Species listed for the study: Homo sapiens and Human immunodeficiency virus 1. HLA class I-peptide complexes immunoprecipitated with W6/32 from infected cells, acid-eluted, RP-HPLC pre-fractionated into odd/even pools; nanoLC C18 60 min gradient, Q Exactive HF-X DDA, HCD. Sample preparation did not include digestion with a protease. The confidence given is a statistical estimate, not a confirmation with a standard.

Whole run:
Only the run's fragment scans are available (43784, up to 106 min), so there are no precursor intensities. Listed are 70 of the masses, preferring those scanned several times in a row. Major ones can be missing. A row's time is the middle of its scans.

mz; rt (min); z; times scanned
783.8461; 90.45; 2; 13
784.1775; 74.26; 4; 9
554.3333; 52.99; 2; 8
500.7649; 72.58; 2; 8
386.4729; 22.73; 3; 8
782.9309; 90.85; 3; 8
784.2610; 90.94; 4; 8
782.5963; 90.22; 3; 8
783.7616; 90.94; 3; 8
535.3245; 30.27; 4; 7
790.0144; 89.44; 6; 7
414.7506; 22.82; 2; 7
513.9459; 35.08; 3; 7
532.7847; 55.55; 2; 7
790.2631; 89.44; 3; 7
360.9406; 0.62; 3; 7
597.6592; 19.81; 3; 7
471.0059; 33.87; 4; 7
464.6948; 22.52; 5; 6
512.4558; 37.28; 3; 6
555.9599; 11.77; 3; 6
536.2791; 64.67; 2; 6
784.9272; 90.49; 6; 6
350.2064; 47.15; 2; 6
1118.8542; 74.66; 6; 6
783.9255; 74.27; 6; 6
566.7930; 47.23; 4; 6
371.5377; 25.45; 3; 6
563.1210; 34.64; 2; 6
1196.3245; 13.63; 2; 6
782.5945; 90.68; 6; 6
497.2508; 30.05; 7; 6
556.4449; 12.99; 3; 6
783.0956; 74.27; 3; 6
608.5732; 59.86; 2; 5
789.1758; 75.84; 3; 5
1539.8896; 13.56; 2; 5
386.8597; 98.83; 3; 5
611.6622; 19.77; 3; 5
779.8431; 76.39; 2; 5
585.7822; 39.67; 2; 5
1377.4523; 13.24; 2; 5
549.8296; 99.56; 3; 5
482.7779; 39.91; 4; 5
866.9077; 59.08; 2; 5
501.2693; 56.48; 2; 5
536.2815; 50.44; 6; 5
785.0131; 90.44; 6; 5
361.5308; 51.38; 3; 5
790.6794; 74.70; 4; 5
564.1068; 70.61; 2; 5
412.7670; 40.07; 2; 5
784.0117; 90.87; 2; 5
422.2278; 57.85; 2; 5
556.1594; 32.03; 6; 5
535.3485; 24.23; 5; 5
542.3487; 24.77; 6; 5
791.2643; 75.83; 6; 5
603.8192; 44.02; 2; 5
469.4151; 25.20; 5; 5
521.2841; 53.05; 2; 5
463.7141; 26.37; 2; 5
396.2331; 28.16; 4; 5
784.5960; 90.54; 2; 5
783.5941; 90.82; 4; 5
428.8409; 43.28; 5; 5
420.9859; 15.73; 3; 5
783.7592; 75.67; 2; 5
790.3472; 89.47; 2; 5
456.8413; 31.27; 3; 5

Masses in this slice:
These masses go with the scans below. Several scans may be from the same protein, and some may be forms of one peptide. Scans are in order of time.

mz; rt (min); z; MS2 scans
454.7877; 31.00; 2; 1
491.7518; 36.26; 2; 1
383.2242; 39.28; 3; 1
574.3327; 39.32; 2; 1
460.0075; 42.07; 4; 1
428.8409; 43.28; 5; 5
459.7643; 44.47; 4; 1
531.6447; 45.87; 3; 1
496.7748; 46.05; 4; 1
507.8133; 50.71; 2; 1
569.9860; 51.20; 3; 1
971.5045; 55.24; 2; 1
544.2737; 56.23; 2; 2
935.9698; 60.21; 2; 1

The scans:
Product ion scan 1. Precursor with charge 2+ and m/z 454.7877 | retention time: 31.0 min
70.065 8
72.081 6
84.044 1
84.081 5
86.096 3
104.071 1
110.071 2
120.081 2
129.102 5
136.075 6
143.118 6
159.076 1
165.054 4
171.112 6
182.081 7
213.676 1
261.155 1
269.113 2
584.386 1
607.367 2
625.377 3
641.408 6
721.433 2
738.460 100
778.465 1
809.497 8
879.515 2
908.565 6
Suggested sequence: VAPGKRPAL (0.98)
Source protein: Centriolar and ciliogenesis-associated protein HYLS1 (HYLS1, Q96M11)
What each peak is:
| m/z | ion |
|---|---|
| 584.386 | y5+ |
| 641.408 | y6+ |
| 738.460 | y7+ |
| 809.497 | y8+ |
| 171.112 | b2+ |
| 721.433 | y7-NH3+ |
| 143.118 | a2+ |
| 908.565 | p+ |
| 607.367 | internal PGKRPA |
| 70.065 | immonium P |
| 72.081 | immonium V |
| 84.081 | immonium K-NH3 |
| 86.096 | immonium L/I |

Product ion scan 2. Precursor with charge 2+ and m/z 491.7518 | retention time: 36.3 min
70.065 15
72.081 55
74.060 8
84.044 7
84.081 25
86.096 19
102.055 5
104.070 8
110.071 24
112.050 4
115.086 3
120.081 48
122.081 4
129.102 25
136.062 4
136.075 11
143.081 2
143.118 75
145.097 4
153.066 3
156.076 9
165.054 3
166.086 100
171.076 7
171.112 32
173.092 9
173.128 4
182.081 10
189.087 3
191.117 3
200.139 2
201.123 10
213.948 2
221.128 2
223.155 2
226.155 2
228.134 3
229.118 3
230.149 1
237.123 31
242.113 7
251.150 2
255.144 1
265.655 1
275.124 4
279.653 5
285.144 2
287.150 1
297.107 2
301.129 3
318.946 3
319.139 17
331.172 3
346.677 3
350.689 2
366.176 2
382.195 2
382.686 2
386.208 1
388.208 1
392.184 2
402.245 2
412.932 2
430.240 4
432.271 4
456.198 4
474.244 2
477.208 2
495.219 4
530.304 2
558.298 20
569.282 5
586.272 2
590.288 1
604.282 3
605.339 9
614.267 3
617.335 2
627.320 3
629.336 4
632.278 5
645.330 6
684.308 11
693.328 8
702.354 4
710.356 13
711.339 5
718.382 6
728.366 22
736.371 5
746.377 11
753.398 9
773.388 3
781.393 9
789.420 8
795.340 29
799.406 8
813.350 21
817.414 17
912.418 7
Suggested sequence: SSRVQSTAF (0.99)
Source protein: Ribonuclease H2 subunit B (RNASEH2B, Q5TBB1)
What each peak is:
| m/z | ion |
|---|---|
| 166.086 | y1+ |
| 237.123 | y2+ |
| 331.172 | b3+ |
| 430.240 | b4+ |
| 558.298 | b5+ |
| 279.653 | b5++ |
| 645.330 | b6+ |
| 746.377 | b7+ |
| 817.414 | b8+ |
| 627.320 | b6-H2O+ |
| 728.366 | b7-H2O+ |
| 799.406 | b8-H2O+ |
| 402.245 | a4+ |
| 530.304 | a5+ |
| 617.335 | a6+ |
| 718.382 | a7+ |
| 789.420 | a8+ |
| 72.081 | immonium V |
| 74.060 | immonium T |
| 84.044 | immonium Q-NH3 |
| 120.081 | immonium F |

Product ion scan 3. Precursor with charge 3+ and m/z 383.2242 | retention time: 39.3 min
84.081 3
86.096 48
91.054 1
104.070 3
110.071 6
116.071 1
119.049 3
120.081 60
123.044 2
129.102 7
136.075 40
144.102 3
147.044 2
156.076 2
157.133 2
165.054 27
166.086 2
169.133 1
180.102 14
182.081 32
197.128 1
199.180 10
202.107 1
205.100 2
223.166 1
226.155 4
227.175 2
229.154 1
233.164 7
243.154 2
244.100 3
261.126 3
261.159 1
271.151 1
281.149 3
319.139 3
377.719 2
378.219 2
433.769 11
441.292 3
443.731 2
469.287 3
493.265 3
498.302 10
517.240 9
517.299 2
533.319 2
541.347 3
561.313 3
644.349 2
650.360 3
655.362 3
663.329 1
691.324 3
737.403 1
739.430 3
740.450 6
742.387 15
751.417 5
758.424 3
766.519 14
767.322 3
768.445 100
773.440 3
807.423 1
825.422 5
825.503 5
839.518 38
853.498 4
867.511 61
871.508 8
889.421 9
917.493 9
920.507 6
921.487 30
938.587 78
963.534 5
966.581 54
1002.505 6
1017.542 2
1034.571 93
Suggested sequence: LIRDNRVVY (0.99)
Source protein: T-complex protein 1 subunit epsilon (CCT5, P48643)
What each peak is:
| m/z | ion |
|---|---|
| 182.081 | y1+ |
| 281.149 | y2+ |
| 650.360 | y5+ |
| 921.487 | y7+ |
| 1034.571 | y8+ |
| 227.175 | b2+ |
| 498.302 | b4+ |
| 768.445 | b6+ |
| 867.511 | b7+ |
| 966.581 | b8+ |
| 1017.542 | y8-NH3+ |
| 751.417 | b6-NH3+ |
| 199.180 | a2+ |
| 740.450 | a6+ |
| 839.518 | a7+ |
| 938.587 | a8+ |
| 243.154 | internal NR-CO |
| 271.151 | internal NR |
| 469.287 | internal NRVV |
| 86.096 | immonium L/I |
| 136.075 | immonium Y |

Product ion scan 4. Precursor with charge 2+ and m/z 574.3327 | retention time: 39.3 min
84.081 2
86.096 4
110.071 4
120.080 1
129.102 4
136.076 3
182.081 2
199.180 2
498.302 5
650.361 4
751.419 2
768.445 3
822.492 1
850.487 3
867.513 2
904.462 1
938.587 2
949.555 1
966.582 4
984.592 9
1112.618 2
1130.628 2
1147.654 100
The same neutral mass as scan 3, at another charge and at about the same time. Shared peaks include scan 3's b4+, b6+, b7+, b8+, y1+ and y5+.
Suggested sequence: LIRDNRVVY (0.99)
Source protein: T-complex protein 1 subunit epsilon (CCT5, P48643)
What each peak is:
| m/z | ion |
|---|---|
| 182.081 | y1+ |
| 650.361 | y5+ |
| 498.302 | b4+ |
| 768.445 | b6+ |
| 867.513 | b7+ |
| 966.582 | b8+ |
| 904.462 | y7-NH3+ |
| 751.419 | b6-NH3+ |
| 850.487 | b7-NH3+ |
| 949.555 | b8-NH3+ |
| 199.180 | a2+ |
| 938.587 | a8+ |
| 1147.654 | p+ |
| 86.096 | immonium L/I |
| 136.076 | immonium Y |

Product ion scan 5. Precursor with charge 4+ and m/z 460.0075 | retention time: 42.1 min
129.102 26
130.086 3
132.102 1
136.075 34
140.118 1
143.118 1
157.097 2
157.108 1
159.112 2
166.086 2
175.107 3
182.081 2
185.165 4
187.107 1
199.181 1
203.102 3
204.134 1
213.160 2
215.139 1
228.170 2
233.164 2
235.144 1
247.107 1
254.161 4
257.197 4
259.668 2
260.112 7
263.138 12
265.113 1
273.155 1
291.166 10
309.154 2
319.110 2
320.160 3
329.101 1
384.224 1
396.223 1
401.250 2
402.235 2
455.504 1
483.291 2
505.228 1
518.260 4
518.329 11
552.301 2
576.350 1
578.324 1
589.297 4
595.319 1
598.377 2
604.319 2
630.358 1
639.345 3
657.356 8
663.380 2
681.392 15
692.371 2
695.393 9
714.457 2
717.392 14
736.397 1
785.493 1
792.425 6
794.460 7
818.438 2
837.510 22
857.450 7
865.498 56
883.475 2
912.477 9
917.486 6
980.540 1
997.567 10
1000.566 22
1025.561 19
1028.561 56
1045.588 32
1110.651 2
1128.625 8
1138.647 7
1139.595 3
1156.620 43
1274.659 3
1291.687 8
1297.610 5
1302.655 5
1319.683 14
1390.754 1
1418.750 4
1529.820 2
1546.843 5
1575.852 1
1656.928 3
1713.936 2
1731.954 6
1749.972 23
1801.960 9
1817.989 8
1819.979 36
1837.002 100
Suggested sequence: RPGLRDVAYQYVKKGS (0.99)
Source protein: Single-stranded DNA-binding protein, mitochondrial (SSBP1, Q04837)
What each peak is:
| m/z | ion |
|---|---|
| 291.166 | y3+ |
| 518.329 | y5+ |
| 259.668 | y5++ |
| 681.392 | y6+ |
| 792.425 | y14++ |
| 254.161 | b2+ |
| 695.393 | b6+ |
| 794.460 | b7+ |
| 865.498 | b8+ |
| 1028.561 | b9+ |
| 1156.620 | b10+ |
| 1319.683 | b11+ |
| 1418.750 | b12+ |
| 1546.843 | b13+ |
| 1731.954 | b15+ |
| 273.155 | y3-H2O+ |
| 401.250 | y4-H2O+ |
| 402.235 | y4-NH3+ |
| 663.380 | y6-H2O+ |
| 396.223 | y7-H2O++ |
| 1139.595 | b10-NH3+ |
| 1302.655 | b11-NH3+ |
| 1529.820 | b13-NH3+ |
| 1656.928 | b14-H2O+ |
| 1000.566 | a9+ |
| 1128.625 | a10+ |
| 1291.687 | a11+ |
| 1390.754 | a12+ |
| 455.504 | p-H2O++++ |
| 1837.002 | p+ |
| 228.170 | internal VK |
| 235.144 | internal YV-CO |
| 257.197 | internal KK |
| 263.138 | internal YV |
| 136.075 | immonium Y |

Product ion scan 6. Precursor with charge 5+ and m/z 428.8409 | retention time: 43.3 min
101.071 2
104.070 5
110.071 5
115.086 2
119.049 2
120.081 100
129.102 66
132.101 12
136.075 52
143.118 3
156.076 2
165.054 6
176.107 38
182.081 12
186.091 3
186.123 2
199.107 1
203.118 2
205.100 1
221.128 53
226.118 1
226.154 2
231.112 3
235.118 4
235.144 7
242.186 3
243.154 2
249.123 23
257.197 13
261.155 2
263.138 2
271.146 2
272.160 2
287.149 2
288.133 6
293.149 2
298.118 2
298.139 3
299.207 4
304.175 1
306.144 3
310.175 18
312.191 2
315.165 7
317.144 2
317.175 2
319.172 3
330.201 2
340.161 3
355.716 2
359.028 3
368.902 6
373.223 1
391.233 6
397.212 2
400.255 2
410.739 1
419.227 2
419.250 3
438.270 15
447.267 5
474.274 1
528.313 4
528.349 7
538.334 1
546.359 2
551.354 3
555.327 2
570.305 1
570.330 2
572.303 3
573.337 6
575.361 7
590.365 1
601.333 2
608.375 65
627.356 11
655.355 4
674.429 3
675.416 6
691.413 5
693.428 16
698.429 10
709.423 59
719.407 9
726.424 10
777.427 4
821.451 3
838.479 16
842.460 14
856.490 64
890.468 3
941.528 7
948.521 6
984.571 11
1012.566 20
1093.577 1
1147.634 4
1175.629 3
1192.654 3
Suggested sequence: FRPGLRDVAYQYVKKGSR (0.99)
Source protein: Single-stranded DNA-binding protein, mitochondrial (SSBP1, Q04837)
What each peak is:
| m/z | ion |
|---|---|
| 319.172 | y3+ |
| 447.267 | y4+ |
| 575.361 | y5+ |
| 674.429 | y6+ |
| 419.250 | y7++ |
| 304.175 | b2+ |
| 842.460 | b7+ |
| 941.528 | b8+ |
| 1012.566 | b9+ |
| 1175.629 | b10+ |
| 410.739 | y7-NH3++ |
| 948.521 | y8-NH3+ |
| 474.274 | y8-H2O++ |
| 287.149 | b2-NH3+ |
| 709.423 | b6-H2O+ |
| 984.571 | a9+ |
| 1147.634 | a10+ |
| 391.233 | internal YVK |
| 101.071 | immonium Q |
| 120.081 | immonium F |
| 136.075 | immonium Y |

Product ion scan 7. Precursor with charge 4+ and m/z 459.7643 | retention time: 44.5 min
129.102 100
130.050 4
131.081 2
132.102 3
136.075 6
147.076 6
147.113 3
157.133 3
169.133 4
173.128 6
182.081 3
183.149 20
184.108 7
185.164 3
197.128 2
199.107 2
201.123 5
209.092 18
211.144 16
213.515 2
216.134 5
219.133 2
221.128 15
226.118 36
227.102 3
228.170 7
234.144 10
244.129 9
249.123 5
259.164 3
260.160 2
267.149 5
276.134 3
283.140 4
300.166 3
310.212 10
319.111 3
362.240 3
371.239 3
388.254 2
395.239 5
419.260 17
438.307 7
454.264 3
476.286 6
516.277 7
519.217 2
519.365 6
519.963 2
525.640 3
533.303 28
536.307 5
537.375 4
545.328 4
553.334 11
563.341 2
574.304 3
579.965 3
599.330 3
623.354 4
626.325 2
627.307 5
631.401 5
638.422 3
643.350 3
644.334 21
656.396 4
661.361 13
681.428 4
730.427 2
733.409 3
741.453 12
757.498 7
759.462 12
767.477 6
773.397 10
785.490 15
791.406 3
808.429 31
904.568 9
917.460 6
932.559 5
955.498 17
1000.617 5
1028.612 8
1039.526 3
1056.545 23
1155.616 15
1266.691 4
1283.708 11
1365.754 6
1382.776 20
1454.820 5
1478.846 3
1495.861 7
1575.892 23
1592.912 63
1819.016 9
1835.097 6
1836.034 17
Suggested sequence: DKPLVKVTFFQNGKSK (0.98)
Source protein: Low affinity immunoglobulin gamma Fc region receptor II-b (FCGR2B, P31994) (or a close relative)
What each peak is:
| m/z | ion |
|---|---|
| 147.113 | y1+ |
| 234.144 | y2+ |
| 362.240 | y3+ |
| 419.260 | y4+ |
| 533.303 | y5+ |
| 661.361 | y6+ |
| 221.128 | y6+++ |
| 808.429 | y7+ |
| 955.498 | y8+ |
| 1056.545 | y9+ |
| 1155.616 | y10+ |
| 1283.708 | y11+ |
| 1382.776 | y12+ |
| 1495.861 | y13+ |
| 1592.912 | y14+ |
| 244.129 | b2+ |
| 454.264 | b4+ |
| 553.334 | b5+ |
| 681.428 | b6+ |
| 1028.612 | b9+ |
| 129.102 | y1-H2O+ |
| 516.277 | y5-NH3+ |
| 643.350 | y6-H2O+ |
| 644.334 | y6-NH3+ |
| 791.406 | y7-NH3+ |
| 1039.526 | y9-NH3+ |
| 1266.691 | y11-NH3+ |
| 1365.754 | y12-NH3+ |
| 1478.846 | y13-NH3+ |
| 1575.892 | y14-NH3+ |
| 226.118 | b2-H2O+ |
| 227.102 | b2-NH3+ |
| 536.307 | b5-NH3+ |
| 216.134 | a2+ |
| 1000.617 | a9+ |
| 1836.034 | p+ |
| 173.128 | internal VT-CO |
| 183.149 | internal PL-CO |
| 201.123 | internal VT |
| 211.144 | internal PL |
| 228.170 | internal VK |
| 249.123 | internal TF |
| 276.134 | internal FQ |
| 300.166 | internal NGK |
| 310.212 | internal PLV |
| 438.307 | internal KPLV |
| 476.286 | internal KVTF |
| 537.375 | internal PLVKV |
| 638.422 | internal PLVKVT |

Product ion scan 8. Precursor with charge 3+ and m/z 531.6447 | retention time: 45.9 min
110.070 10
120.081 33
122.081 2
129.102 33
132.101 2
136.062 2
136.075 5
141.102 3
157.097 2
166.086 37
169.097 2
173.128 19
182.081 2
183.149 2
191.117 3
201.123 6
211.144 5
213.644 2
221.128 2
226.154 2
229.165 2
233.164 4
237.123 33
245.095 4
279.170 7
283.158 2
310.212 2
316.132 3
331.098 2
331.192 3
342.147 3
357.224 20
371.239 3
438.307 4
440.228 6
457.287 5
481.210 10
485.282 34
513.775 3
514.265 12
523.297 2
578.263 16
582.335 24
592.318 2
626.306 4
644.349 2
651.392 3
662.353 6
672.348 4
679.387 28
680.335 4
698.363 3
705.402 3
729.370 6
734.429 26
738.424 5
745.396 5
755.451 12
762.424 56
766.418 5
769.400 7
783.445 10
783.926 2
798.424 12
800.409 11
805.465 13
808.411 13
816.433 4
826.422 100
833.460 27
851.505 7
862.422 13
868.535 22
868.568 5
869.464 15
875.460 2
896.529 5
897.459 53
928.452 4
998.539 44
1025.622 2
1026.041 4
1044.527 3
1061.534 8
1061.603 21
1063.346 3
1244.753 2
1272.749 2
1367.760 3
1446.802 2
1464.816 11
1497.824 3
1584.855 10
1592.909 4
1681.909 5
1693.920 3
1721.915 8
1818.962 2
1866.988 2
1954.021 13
Suggested sequence: KPLVKVTFFQNGKS (0.90)
Source protein: Low affinity immunoglobulin gamma Fc region receptor II-b (FCGR2B, P31994) (or a close relative)
What each peak is:
| m/z | ion |
|---|---|
| 680.335 | y6+ |
| 928.452 | y8+ |
| 514.265 | y9++ |
| 1367.760 | y12+ |
| 1464.816 | y13+ |
| 226.154 | b2+ |
| 438.307 | b4+ |
| 1446.802 | y13-H2O+ |
| 211.144 | b4-NH3++ |
| 1592.909 | p+ |
| 120.081 | immonium F |

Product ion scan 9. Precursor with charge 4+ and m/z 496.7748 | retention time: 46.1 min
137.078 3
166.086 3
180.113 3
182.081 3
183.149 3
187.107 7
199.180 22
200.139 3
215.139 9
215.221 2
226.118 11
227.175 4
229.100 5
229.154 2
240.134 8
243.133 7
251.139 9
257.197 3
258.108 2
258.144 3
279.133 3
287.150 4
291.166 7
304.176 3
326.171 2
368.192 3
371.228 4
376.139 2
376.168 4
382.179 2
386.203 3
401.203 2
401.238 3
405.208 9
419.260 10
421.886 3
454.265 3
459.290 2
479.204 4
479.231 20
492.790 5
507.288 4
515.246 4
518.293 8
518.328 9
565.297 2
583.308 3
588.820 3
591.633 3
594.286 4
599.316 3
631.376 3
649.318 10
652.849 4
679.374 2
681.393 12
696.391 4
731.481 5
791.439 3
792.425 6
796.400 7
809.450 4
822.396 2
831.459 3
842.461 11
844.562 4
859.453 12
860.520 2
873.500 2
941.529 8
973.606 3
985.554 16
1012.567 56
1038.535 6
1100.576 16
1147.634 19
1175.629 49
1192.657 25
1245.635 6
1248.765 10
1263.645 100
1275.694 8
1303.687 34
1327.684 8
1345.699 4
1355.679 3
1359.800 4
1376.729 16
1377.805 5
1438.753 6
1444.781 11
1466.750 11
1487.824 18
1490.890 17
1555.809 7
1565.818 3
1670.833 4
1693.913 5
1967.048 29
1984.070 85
Against scan 5, this peptide measures about 147.07 Da heavier. Shared peaks include scan 5's y3+, y5+, y6+ and y14++. Moved by the same mass: that scan's b6+ to 842.461 (b7+ here), b7+ to 941.529 (b8+ here), b8+ to 1012.567 (b9+ here), b9+ to 1175.629 (b10+ here), b10+ to 1303.687 (b11+ here).
Suggested sequence: FRPGLRDVAYQYVKKGS (0.99)
Source protein: Single-stranded DNA-binding protein, mitochondrial (SSBP1, Q04837)
What each peak is:
| m/z | ion |
|---|---|
| 291.166 | y3+ |
| 419.260 | y4+ |
| 518.328 | y5+ |
| 681.393 | y6+ |
| 809.450 | y7+ |
| 792.425 | y14++ |
| 304.176 | b2+ |
| 842.461 | b7+ |
| 941.529 | b8+ |
| 1012.567 | b9+ |
| 1175.629 | b10+ |
| 1303.687 | b11+ |
| 1466.750 | b12+ |
| 1565.818 | b13+ |
| 1693.913 | b14+ |
| 791.439 | y7-H2O+ |
| 287.150 | b2-NH3+ |
| 1147.634 | a10+ |
| 1275.694 | a11+ |
| 1438.753 | a12+ |
| 1984.070 | p+ |

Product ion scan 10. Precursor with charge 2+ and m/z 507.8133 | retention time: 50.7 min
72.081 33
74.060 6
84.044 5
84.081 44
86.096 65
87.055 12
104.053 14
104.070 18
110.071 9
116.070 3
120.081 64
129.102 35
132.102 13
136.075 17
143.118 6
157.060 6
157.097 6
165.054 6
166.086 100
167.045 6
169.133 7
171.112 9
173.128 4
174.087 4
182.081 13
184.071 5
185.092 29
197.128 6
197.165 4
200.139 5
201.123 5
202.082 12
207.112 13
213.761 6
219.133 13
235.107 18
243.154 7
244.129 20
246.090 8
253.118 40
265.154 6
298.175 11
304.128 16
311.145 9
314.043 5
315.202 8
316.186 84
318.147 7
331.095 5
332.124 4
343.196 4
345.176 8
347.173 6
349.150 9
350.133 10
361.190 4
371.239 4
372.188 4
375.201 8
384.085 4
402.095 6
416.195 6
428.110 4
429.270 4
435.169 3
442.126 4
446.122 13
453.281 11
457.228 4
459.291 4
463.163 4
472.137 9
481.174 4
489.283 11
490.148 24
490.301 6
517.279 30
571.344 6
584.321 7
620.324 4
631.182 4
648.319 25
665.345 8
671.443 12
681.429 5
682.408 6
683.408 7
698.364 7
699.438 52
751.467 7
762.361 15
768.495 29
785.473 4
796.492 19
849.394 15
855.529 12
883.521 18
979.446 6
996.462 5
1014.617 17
Suggested sequence: KTKDLLPSL (0.99)
Source protein: Intermembrane lipid transfer protein VPS13B (VPS13B, Q7Z7G8)
What each peak is:
| m/z | ion |
|---|---|
| 132.102 | y1+ |
| 219.133 | y2+ |
| 316.186 | y3+ |
| 429.270 | y4+ |
| 785.473 | y7+ |
| 699.438 | b6+ |
| 796.492 | b7+ |
| 883.521 | b8+ |
| 201.123 | y2-H2O+ |
| 298.175 | y3-H2O+ |
| 681.429 | b6-H2O+ |
| 682.408 | b6-NH3+ |
| 671.443 | a6+ |
| 768.495 | a7+ |
| 855.529 | a8+ |
| 1014.617 | p+ |
| 345.176 | internal TKD |
| 74.060 | immonium T |
| 84.081 | immonium K-NH3 |
| 86.096 | immonium L/I |
Probably mixed in: KAM[Oxidation]GIMNSF, charge 2, m/z 507.74; its peaks: y1+ 166.086, b2+ 200.139, y2+ 253.118, b3+ 347.173, b5+ 517.279, b6+ 648.319, b7+ 762.361, b8+ 849.394

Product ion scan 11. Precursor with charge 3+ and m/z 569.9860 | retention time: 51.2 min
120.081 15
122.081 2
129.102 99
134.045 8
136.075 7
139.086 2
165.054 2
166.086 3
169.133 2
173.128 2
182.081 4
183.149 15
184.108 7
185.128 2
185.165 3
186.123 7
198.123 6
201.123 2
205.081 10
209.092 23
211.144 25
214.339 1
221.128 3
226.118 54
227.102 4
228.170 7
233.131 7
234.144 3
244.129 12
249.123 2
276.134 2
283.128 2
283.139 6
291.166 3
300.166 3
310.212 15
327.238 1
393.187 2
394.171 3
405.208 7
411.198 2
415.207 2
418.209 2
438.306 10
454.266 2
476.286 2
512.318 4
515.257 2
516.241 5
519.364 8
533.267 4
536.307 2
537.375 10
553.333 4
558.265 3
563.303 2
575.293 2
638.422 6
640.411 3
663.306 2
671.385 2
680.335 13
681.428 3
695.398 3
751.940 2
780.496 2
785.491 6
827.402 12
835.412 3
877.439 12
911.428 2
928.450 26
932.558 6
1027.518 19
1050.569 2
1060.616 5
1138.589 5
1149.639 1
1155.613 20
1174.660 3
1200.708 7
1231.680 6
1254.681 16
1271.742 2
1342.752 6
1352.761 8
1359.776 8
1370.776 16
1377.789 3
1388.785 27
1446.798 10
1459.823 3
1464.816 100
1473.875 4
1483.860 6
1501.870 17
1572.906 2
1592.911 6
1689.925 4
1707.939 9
Compared with scan 8, this peptide measures about 115.02 Da heavier. Recurring here: that scan's y6+, y8+ and y13+. Shifted by that mass: that scan's b4+ to 553.333 (b5+ here).
Suggested sequence: DKPLVKVTFFQNGKS (0.99)
Source protein: Low affinity immunoglobulin gamma Fc region receptor II-b (FCGR2B, P31994) (or a close relative)
What each peak is:
| m/z | ion |
|---|---|
| 234.144 | y2+ |
| 291.166 | y3+ |
| 405.208 | y4+ |
| 533.267 | y5+ |
| 680.335 | y6+ |
| 827.402 | y7+ |
| 928.450 | y8+ |
| 1027.518 | y9+ |
| 1155.613 | y10+ |
| 1254.681 | y11+ |
| 1464.816 | y13+ |
| 1592.911 | y14+ |
| 244.129 | b2+ |
| 454.266 | b4+ |
| 553.333 | b5+ |
| 681.428 | b6+ |
| 780.496 | b7+ |
| 515.257 | y5-H2O+ |
| 516.241 | y5-NH3+ |
| 663.306 | y6-NH3+ |
| 911.428 | y8-NH3+ |
| 1138.589 | y10-NH3+ |
| 1446.798 | y13-H2O+ |
| 226.118 | b2-H2O+ |
| 227.102 | b2-NH3+ |
| 536.307 | b5-NH3+ |
| 1707.939 | p+ |
| 173.128 | internal VT-CO |
| 183.149 | internal PL-CO |
| 186.123 | internal GK |
| 201.123 | internal VT |
| 211.144 | internal PL |
| 221.128 | internal TF-CO |
| 228.170 | internal VK |
| 249.123 | internal TF |
| 276.134 | internal FQ |
| 300.166 | internal NGK |
| 310.212 | internal PLV |
| 327.238 | internal VKV |
| 438.306 | internal KPLV |
| 476.286 | internal KVTF |
| 537.375 | internal PLVKV |
| 638.422 | internal PLVKVT |
| 120.081 | immonium F |

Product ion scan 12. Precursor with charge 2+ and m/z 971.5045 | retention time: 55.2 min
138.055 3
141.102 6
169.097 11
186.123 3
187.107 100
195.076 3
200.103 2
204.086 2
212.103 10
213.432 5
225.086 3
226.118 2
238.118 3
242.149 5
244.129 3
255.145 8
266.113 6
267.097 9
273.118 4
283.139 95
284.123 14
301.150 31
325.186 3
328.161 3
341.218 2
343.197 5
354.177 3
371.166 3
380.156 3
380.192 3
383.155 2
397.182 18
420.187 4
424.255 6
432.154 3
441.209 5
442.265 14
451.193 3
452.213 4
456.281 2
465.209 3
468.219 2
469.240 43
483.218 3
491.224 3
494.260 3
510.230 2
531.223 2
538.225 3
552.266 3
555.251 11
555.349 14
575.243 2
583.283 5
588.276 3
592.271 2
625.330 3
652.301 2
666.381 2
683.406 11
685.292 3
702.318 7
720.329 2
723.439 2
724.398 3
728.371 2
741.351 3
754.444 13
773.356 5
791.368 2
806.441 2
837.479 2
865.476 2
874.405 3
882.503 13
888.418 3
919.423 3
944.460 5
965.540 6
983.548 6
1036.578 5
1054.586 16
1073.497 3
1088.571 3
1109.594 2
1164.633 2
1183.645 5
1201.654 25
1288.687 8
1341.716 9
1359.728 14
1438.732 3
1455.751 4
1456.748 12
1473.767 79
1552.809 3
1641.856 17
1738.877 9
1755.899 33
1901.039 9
Suggested sequence: VDKVIQAQTAFSANPANPA (0.99)
Source protein: Syntenin-1 (SDCBP, O00560)
What each peak is:
| m/z | ion |
|---|---|
| 187.107 | y2+ |
| 301.150 | y3+ |
| 469.240 | y5+ |
| 583.283 | y6+ |
| 741.351 | y8+ |
| 888.418 | y9+ |
| 343.197 | b3+ |
| 442.265 | b4+ |
| 555.349 | b5+ |
| 683.406 | b6+ |
| 754.444 | b7+ |
| 882.503 | b8+ |
| 983.548 | b9+ |
| 1054.586 | b10+ |
| 1201.654 | b11+ |
| 1288.687 | b12+ |
| 1359.728 | b13+ |
| 1473.767 | b14+ |
| 1641.856 | b16+ |
| 1755.899 | b17+ |
| 169.097 | y2-H2O+ |
| 283.139 | y3-H2O+ |
| 284.123 | y3-NH3+ |
| 354.177 | y4-H2O+ |
| 452.213 | y5-NH3+ |
| 325.186 | b3-H2O+ |
| 424.255 | b4-H2O+ |
| 666.381 | b6-NH3+ |
| 865.476 | b8-NH3+ |
| 965.540 | b9-H2O+ |
| 1036.578 | b10-H2O+ |
| 1183.645 | b11-H2O+ |
| 1341.716 | b13-H2O+ |
| 1455.751 | b14-H2O+ |
| 1456.748 | b14-NH3+ |
| 1552.809 | b15-H2O+ |
| 1738.877 | b17-NH3+ |
| 200.103 | internal QA |
| 212.103 | internal NP |
| 242.149 | internal IQ |
| 244.129 | internal DK |
| 273.118 | internal SAN |
| 328.161 | internal QAQ |
| 341.218 | internal VIQ |
| 380.192 | internal PANP |
| 397.182 | internal NPAN |
| 420.187 | internal FSAN |
| 456.281 | internal DKVI |

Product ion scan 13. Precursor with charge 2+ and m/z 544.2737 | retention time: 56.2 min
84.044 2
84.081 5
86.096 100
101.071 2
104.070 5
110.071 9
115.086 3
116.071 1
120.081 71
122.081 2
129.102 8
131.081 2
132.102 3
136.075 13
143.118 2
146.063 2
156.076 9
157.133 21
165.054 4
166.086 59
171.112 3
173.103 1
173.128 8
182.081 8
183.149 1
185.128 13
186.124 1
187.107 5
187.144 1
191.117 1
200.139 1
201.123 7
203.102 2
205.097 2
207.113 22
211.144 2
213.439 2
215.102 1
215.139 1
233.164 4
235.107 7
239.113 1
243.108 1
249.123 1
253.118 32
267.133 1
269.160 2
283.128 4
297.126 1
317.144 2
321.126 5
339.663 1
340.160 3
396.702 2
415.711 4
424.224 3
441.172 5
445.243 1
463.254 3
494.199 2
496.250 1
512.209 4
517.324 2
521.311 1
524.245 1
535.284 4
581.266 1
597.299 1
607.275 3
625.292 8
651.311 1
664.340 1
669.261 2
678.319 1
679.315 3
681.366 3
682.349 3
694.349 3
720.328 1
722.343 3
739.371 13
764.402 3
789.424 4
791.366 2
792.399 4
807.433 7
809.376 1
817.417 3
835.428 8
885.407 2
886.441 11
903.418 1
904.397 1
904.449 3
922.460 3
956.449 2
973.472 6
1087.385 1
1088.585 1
Suggested sequence: IASDHTPLSF (0.95)
Source protein: Intermembrane lipid transfer protein VPS13B (VPS13B, Q7Z7G8)
What each peak is:
| m/z | ion |
|---|---|
| 166.086 | y1+ |
| 253.118 | y2+ |
| 463.254 | y4+ |
| 903.418 | y8+ |
| 185.128 | b2+ |
| 524.245 | b5+ |
| 625.292 | b6+ |
| 722.343 | b7+ |
| 835.428 | b8+ |
| 922.460 | b9+ |
| 235.107 | y2-H2O+ |
| 445.243 | y4-H2O+ |
| 885.407 | y8-H2O+ |
| 956.449 | y9-H2O+ |
| 817.417 | b8-H2O+ |
| 904.449 | b9-H2O+ |
| 157.133 | a2+ |
| 496.250 | a5+ |
| 597.299 | a6+ |
| 694.349 | a7+ |
| 807.433 | a8+ |
| 173.128 | internal LS-CO |
| 183.149 | internal PL-CO |
| 201.123 | internal LS |
| 211.144 | internal PL |
| 239.113 | internal HT |
| 441.172 | internal SDHT |
| 86.096 | immonium L/I |
| 110.071 | immonium H |
| 120.081 | immonium F |

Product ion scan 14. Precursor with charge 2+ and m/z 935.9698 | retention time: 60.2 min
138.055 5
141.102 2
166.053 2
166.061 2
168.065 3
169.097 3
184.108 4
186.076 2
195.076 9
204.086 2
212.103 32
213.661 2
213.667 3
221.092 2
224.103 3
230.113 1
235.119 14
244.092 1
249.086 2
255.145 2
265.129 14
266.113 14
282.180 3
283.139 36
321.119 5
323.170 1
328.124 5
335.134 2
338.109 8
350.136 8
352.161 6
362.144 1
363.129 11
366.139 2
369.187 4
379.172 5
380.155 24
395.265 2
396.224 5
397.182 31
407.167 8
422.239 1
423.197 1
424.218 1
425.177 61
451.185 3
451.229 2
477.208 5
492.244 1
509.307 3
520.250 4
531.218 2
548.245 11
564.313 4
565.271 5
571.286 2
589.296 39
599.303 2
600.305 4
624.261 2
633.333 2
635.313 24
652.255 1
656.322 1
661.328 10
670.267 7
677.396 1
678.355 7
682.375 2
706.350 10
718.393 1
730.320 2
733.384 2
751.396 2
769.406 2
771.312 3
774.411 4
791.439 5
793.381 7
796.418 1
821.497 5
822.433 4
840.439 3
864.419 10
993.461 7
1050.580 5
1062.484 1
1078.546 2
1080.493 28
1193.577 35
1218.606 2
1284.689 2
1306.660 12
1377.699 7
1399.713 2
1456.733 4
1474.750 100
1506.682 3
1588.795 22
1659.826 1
Suggested sequence: NPANPAILSEASAPIPHDG (0.99)
Source protein: Syntenin-1 (SDCBP, O00560)
What each peak is:
| m/z | ion |
|---|---|
| 328.124 | y3+ |
| 425.177 | y4+ |
| 635.313 | y6+ |
| 706.350 | y7+ |
| 793.381 | y8+ |
| 864.419 | y9+ |
| 993.461 | y10+ |
| 1080.493 | y11+ |
| 1193.577 | y12+ |
| 1306.660 | y13+ |
| 1377.699 | y14+ |
| 1474.750 | y15+ |
| 1588.795 | y16+ |
| 1659.826 | y17+ |
| 212.103 | b2+ |
| 283.139 | b3+ |
| 397.182 | b4+ |
| 565.271 | b6+ |
| 678.355 | b7+ |
| 791.439 | b8+ |
| 1078.546 | b11+ |
| 407.167 | y4-H2O+ |
| 520.250 | y5-H2O+ |
| 1062.484 | y11-H2O+ |
| 1456.733 | y15-H2O+ |
| 195.076 | b2-NH3+ |
| 265.129 | b3-H2O+ |
| 266.113 | b3-NH3+ |
| 379.172 | b4-H2O+ |
| 380.155 | b4-NH3+ |
| 477.208 | b5-NH3+ |
| 548.245 | b6-NH3+ |
| 661.328 | b7-NH3+ |
| 774.411 | b8-NH3+ |
| 1218.606 | b13-H2O+ |
| 184.108 | a2+ |
| 255.145 | a3+ |
| 369.187 | a4+ |
| 141.102 | internal PA-CO |
| 169.097 | internal PA |
| 230.113 | internal ASA |
| 235.119 | internal PH |
| 282.180 | internal PAI |
| 395.265 | internal PAIL |
| 396.224 | internal NPAI |
| 451.229 | internal PANPA |
| 564.313 | internal PANPAI |

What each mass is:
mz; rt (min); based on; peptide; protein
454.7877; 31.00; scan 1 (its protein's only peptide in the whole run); VAPGKRPAL; HYLS1 (rests on one peptide)
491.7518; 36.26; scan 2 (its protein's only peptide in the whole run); SSRVQSTAF; RNASEH2B (rests on one peptide)
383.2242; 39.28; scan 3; LIRDNRVVY; CCT5
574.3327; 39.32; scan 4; LIRDNRVVY; CCT5
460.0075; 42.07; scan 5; RPGLRDVAYQYVKKGS; SSBP1
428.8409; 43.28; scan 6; FRPGLRDVAYQYVKKGSR; SSBP1
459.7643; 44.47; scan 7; DKPLVKVTFFQNGKSK; FCGR2B (or a close relative)
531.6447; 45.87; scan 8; KPLVKVTFFQNGKS; FCGR2B (or a close relative)
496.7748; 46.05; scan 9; FRPGLRDVAYQYVKKGS; SSBP1
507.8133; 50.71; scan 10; KTKDLLPSL; VPS13B
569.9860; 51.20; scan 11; DKPLVKVTFFQNGKS; FCGR2B (or a close relative)
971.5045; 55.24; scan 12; VDKVIQAQTAFSANPANPA; SDCBP
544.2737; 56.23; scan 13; IASDHTPLSF; VPS13B
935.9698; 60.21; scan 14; NPANPAILSEASAPIPHDG; SDCBP

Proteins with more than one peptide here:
- Scans 5, 6 and 9: 3 peptides of Single-stranded DNA-binding protein, mitochondrial (SSBP1, Q04837). These scans cover residues 90-107 of its 148 residues.
- Scans 7, 8 and 11: 3 peptides of Low affinity immunoglobulin gamma Fc region receptor II-b (FCGR2B, P31994). These scans cover residues 157-172 of its 310 residues. Each could also come from a close relative.
- Scans 10 and 13: 2 peptides of Intermembrane lipid transfer protein VPS13B (VPS13B, Q7Z7G8). These scans cover residues 3305-3313 and 3607-3616 of its 4022 residues.
- Scans 12 and 14: 2 peptides of Syntenin-1 (SDCBP, O00560). These scans cover residues 12-43 of its 298 residues.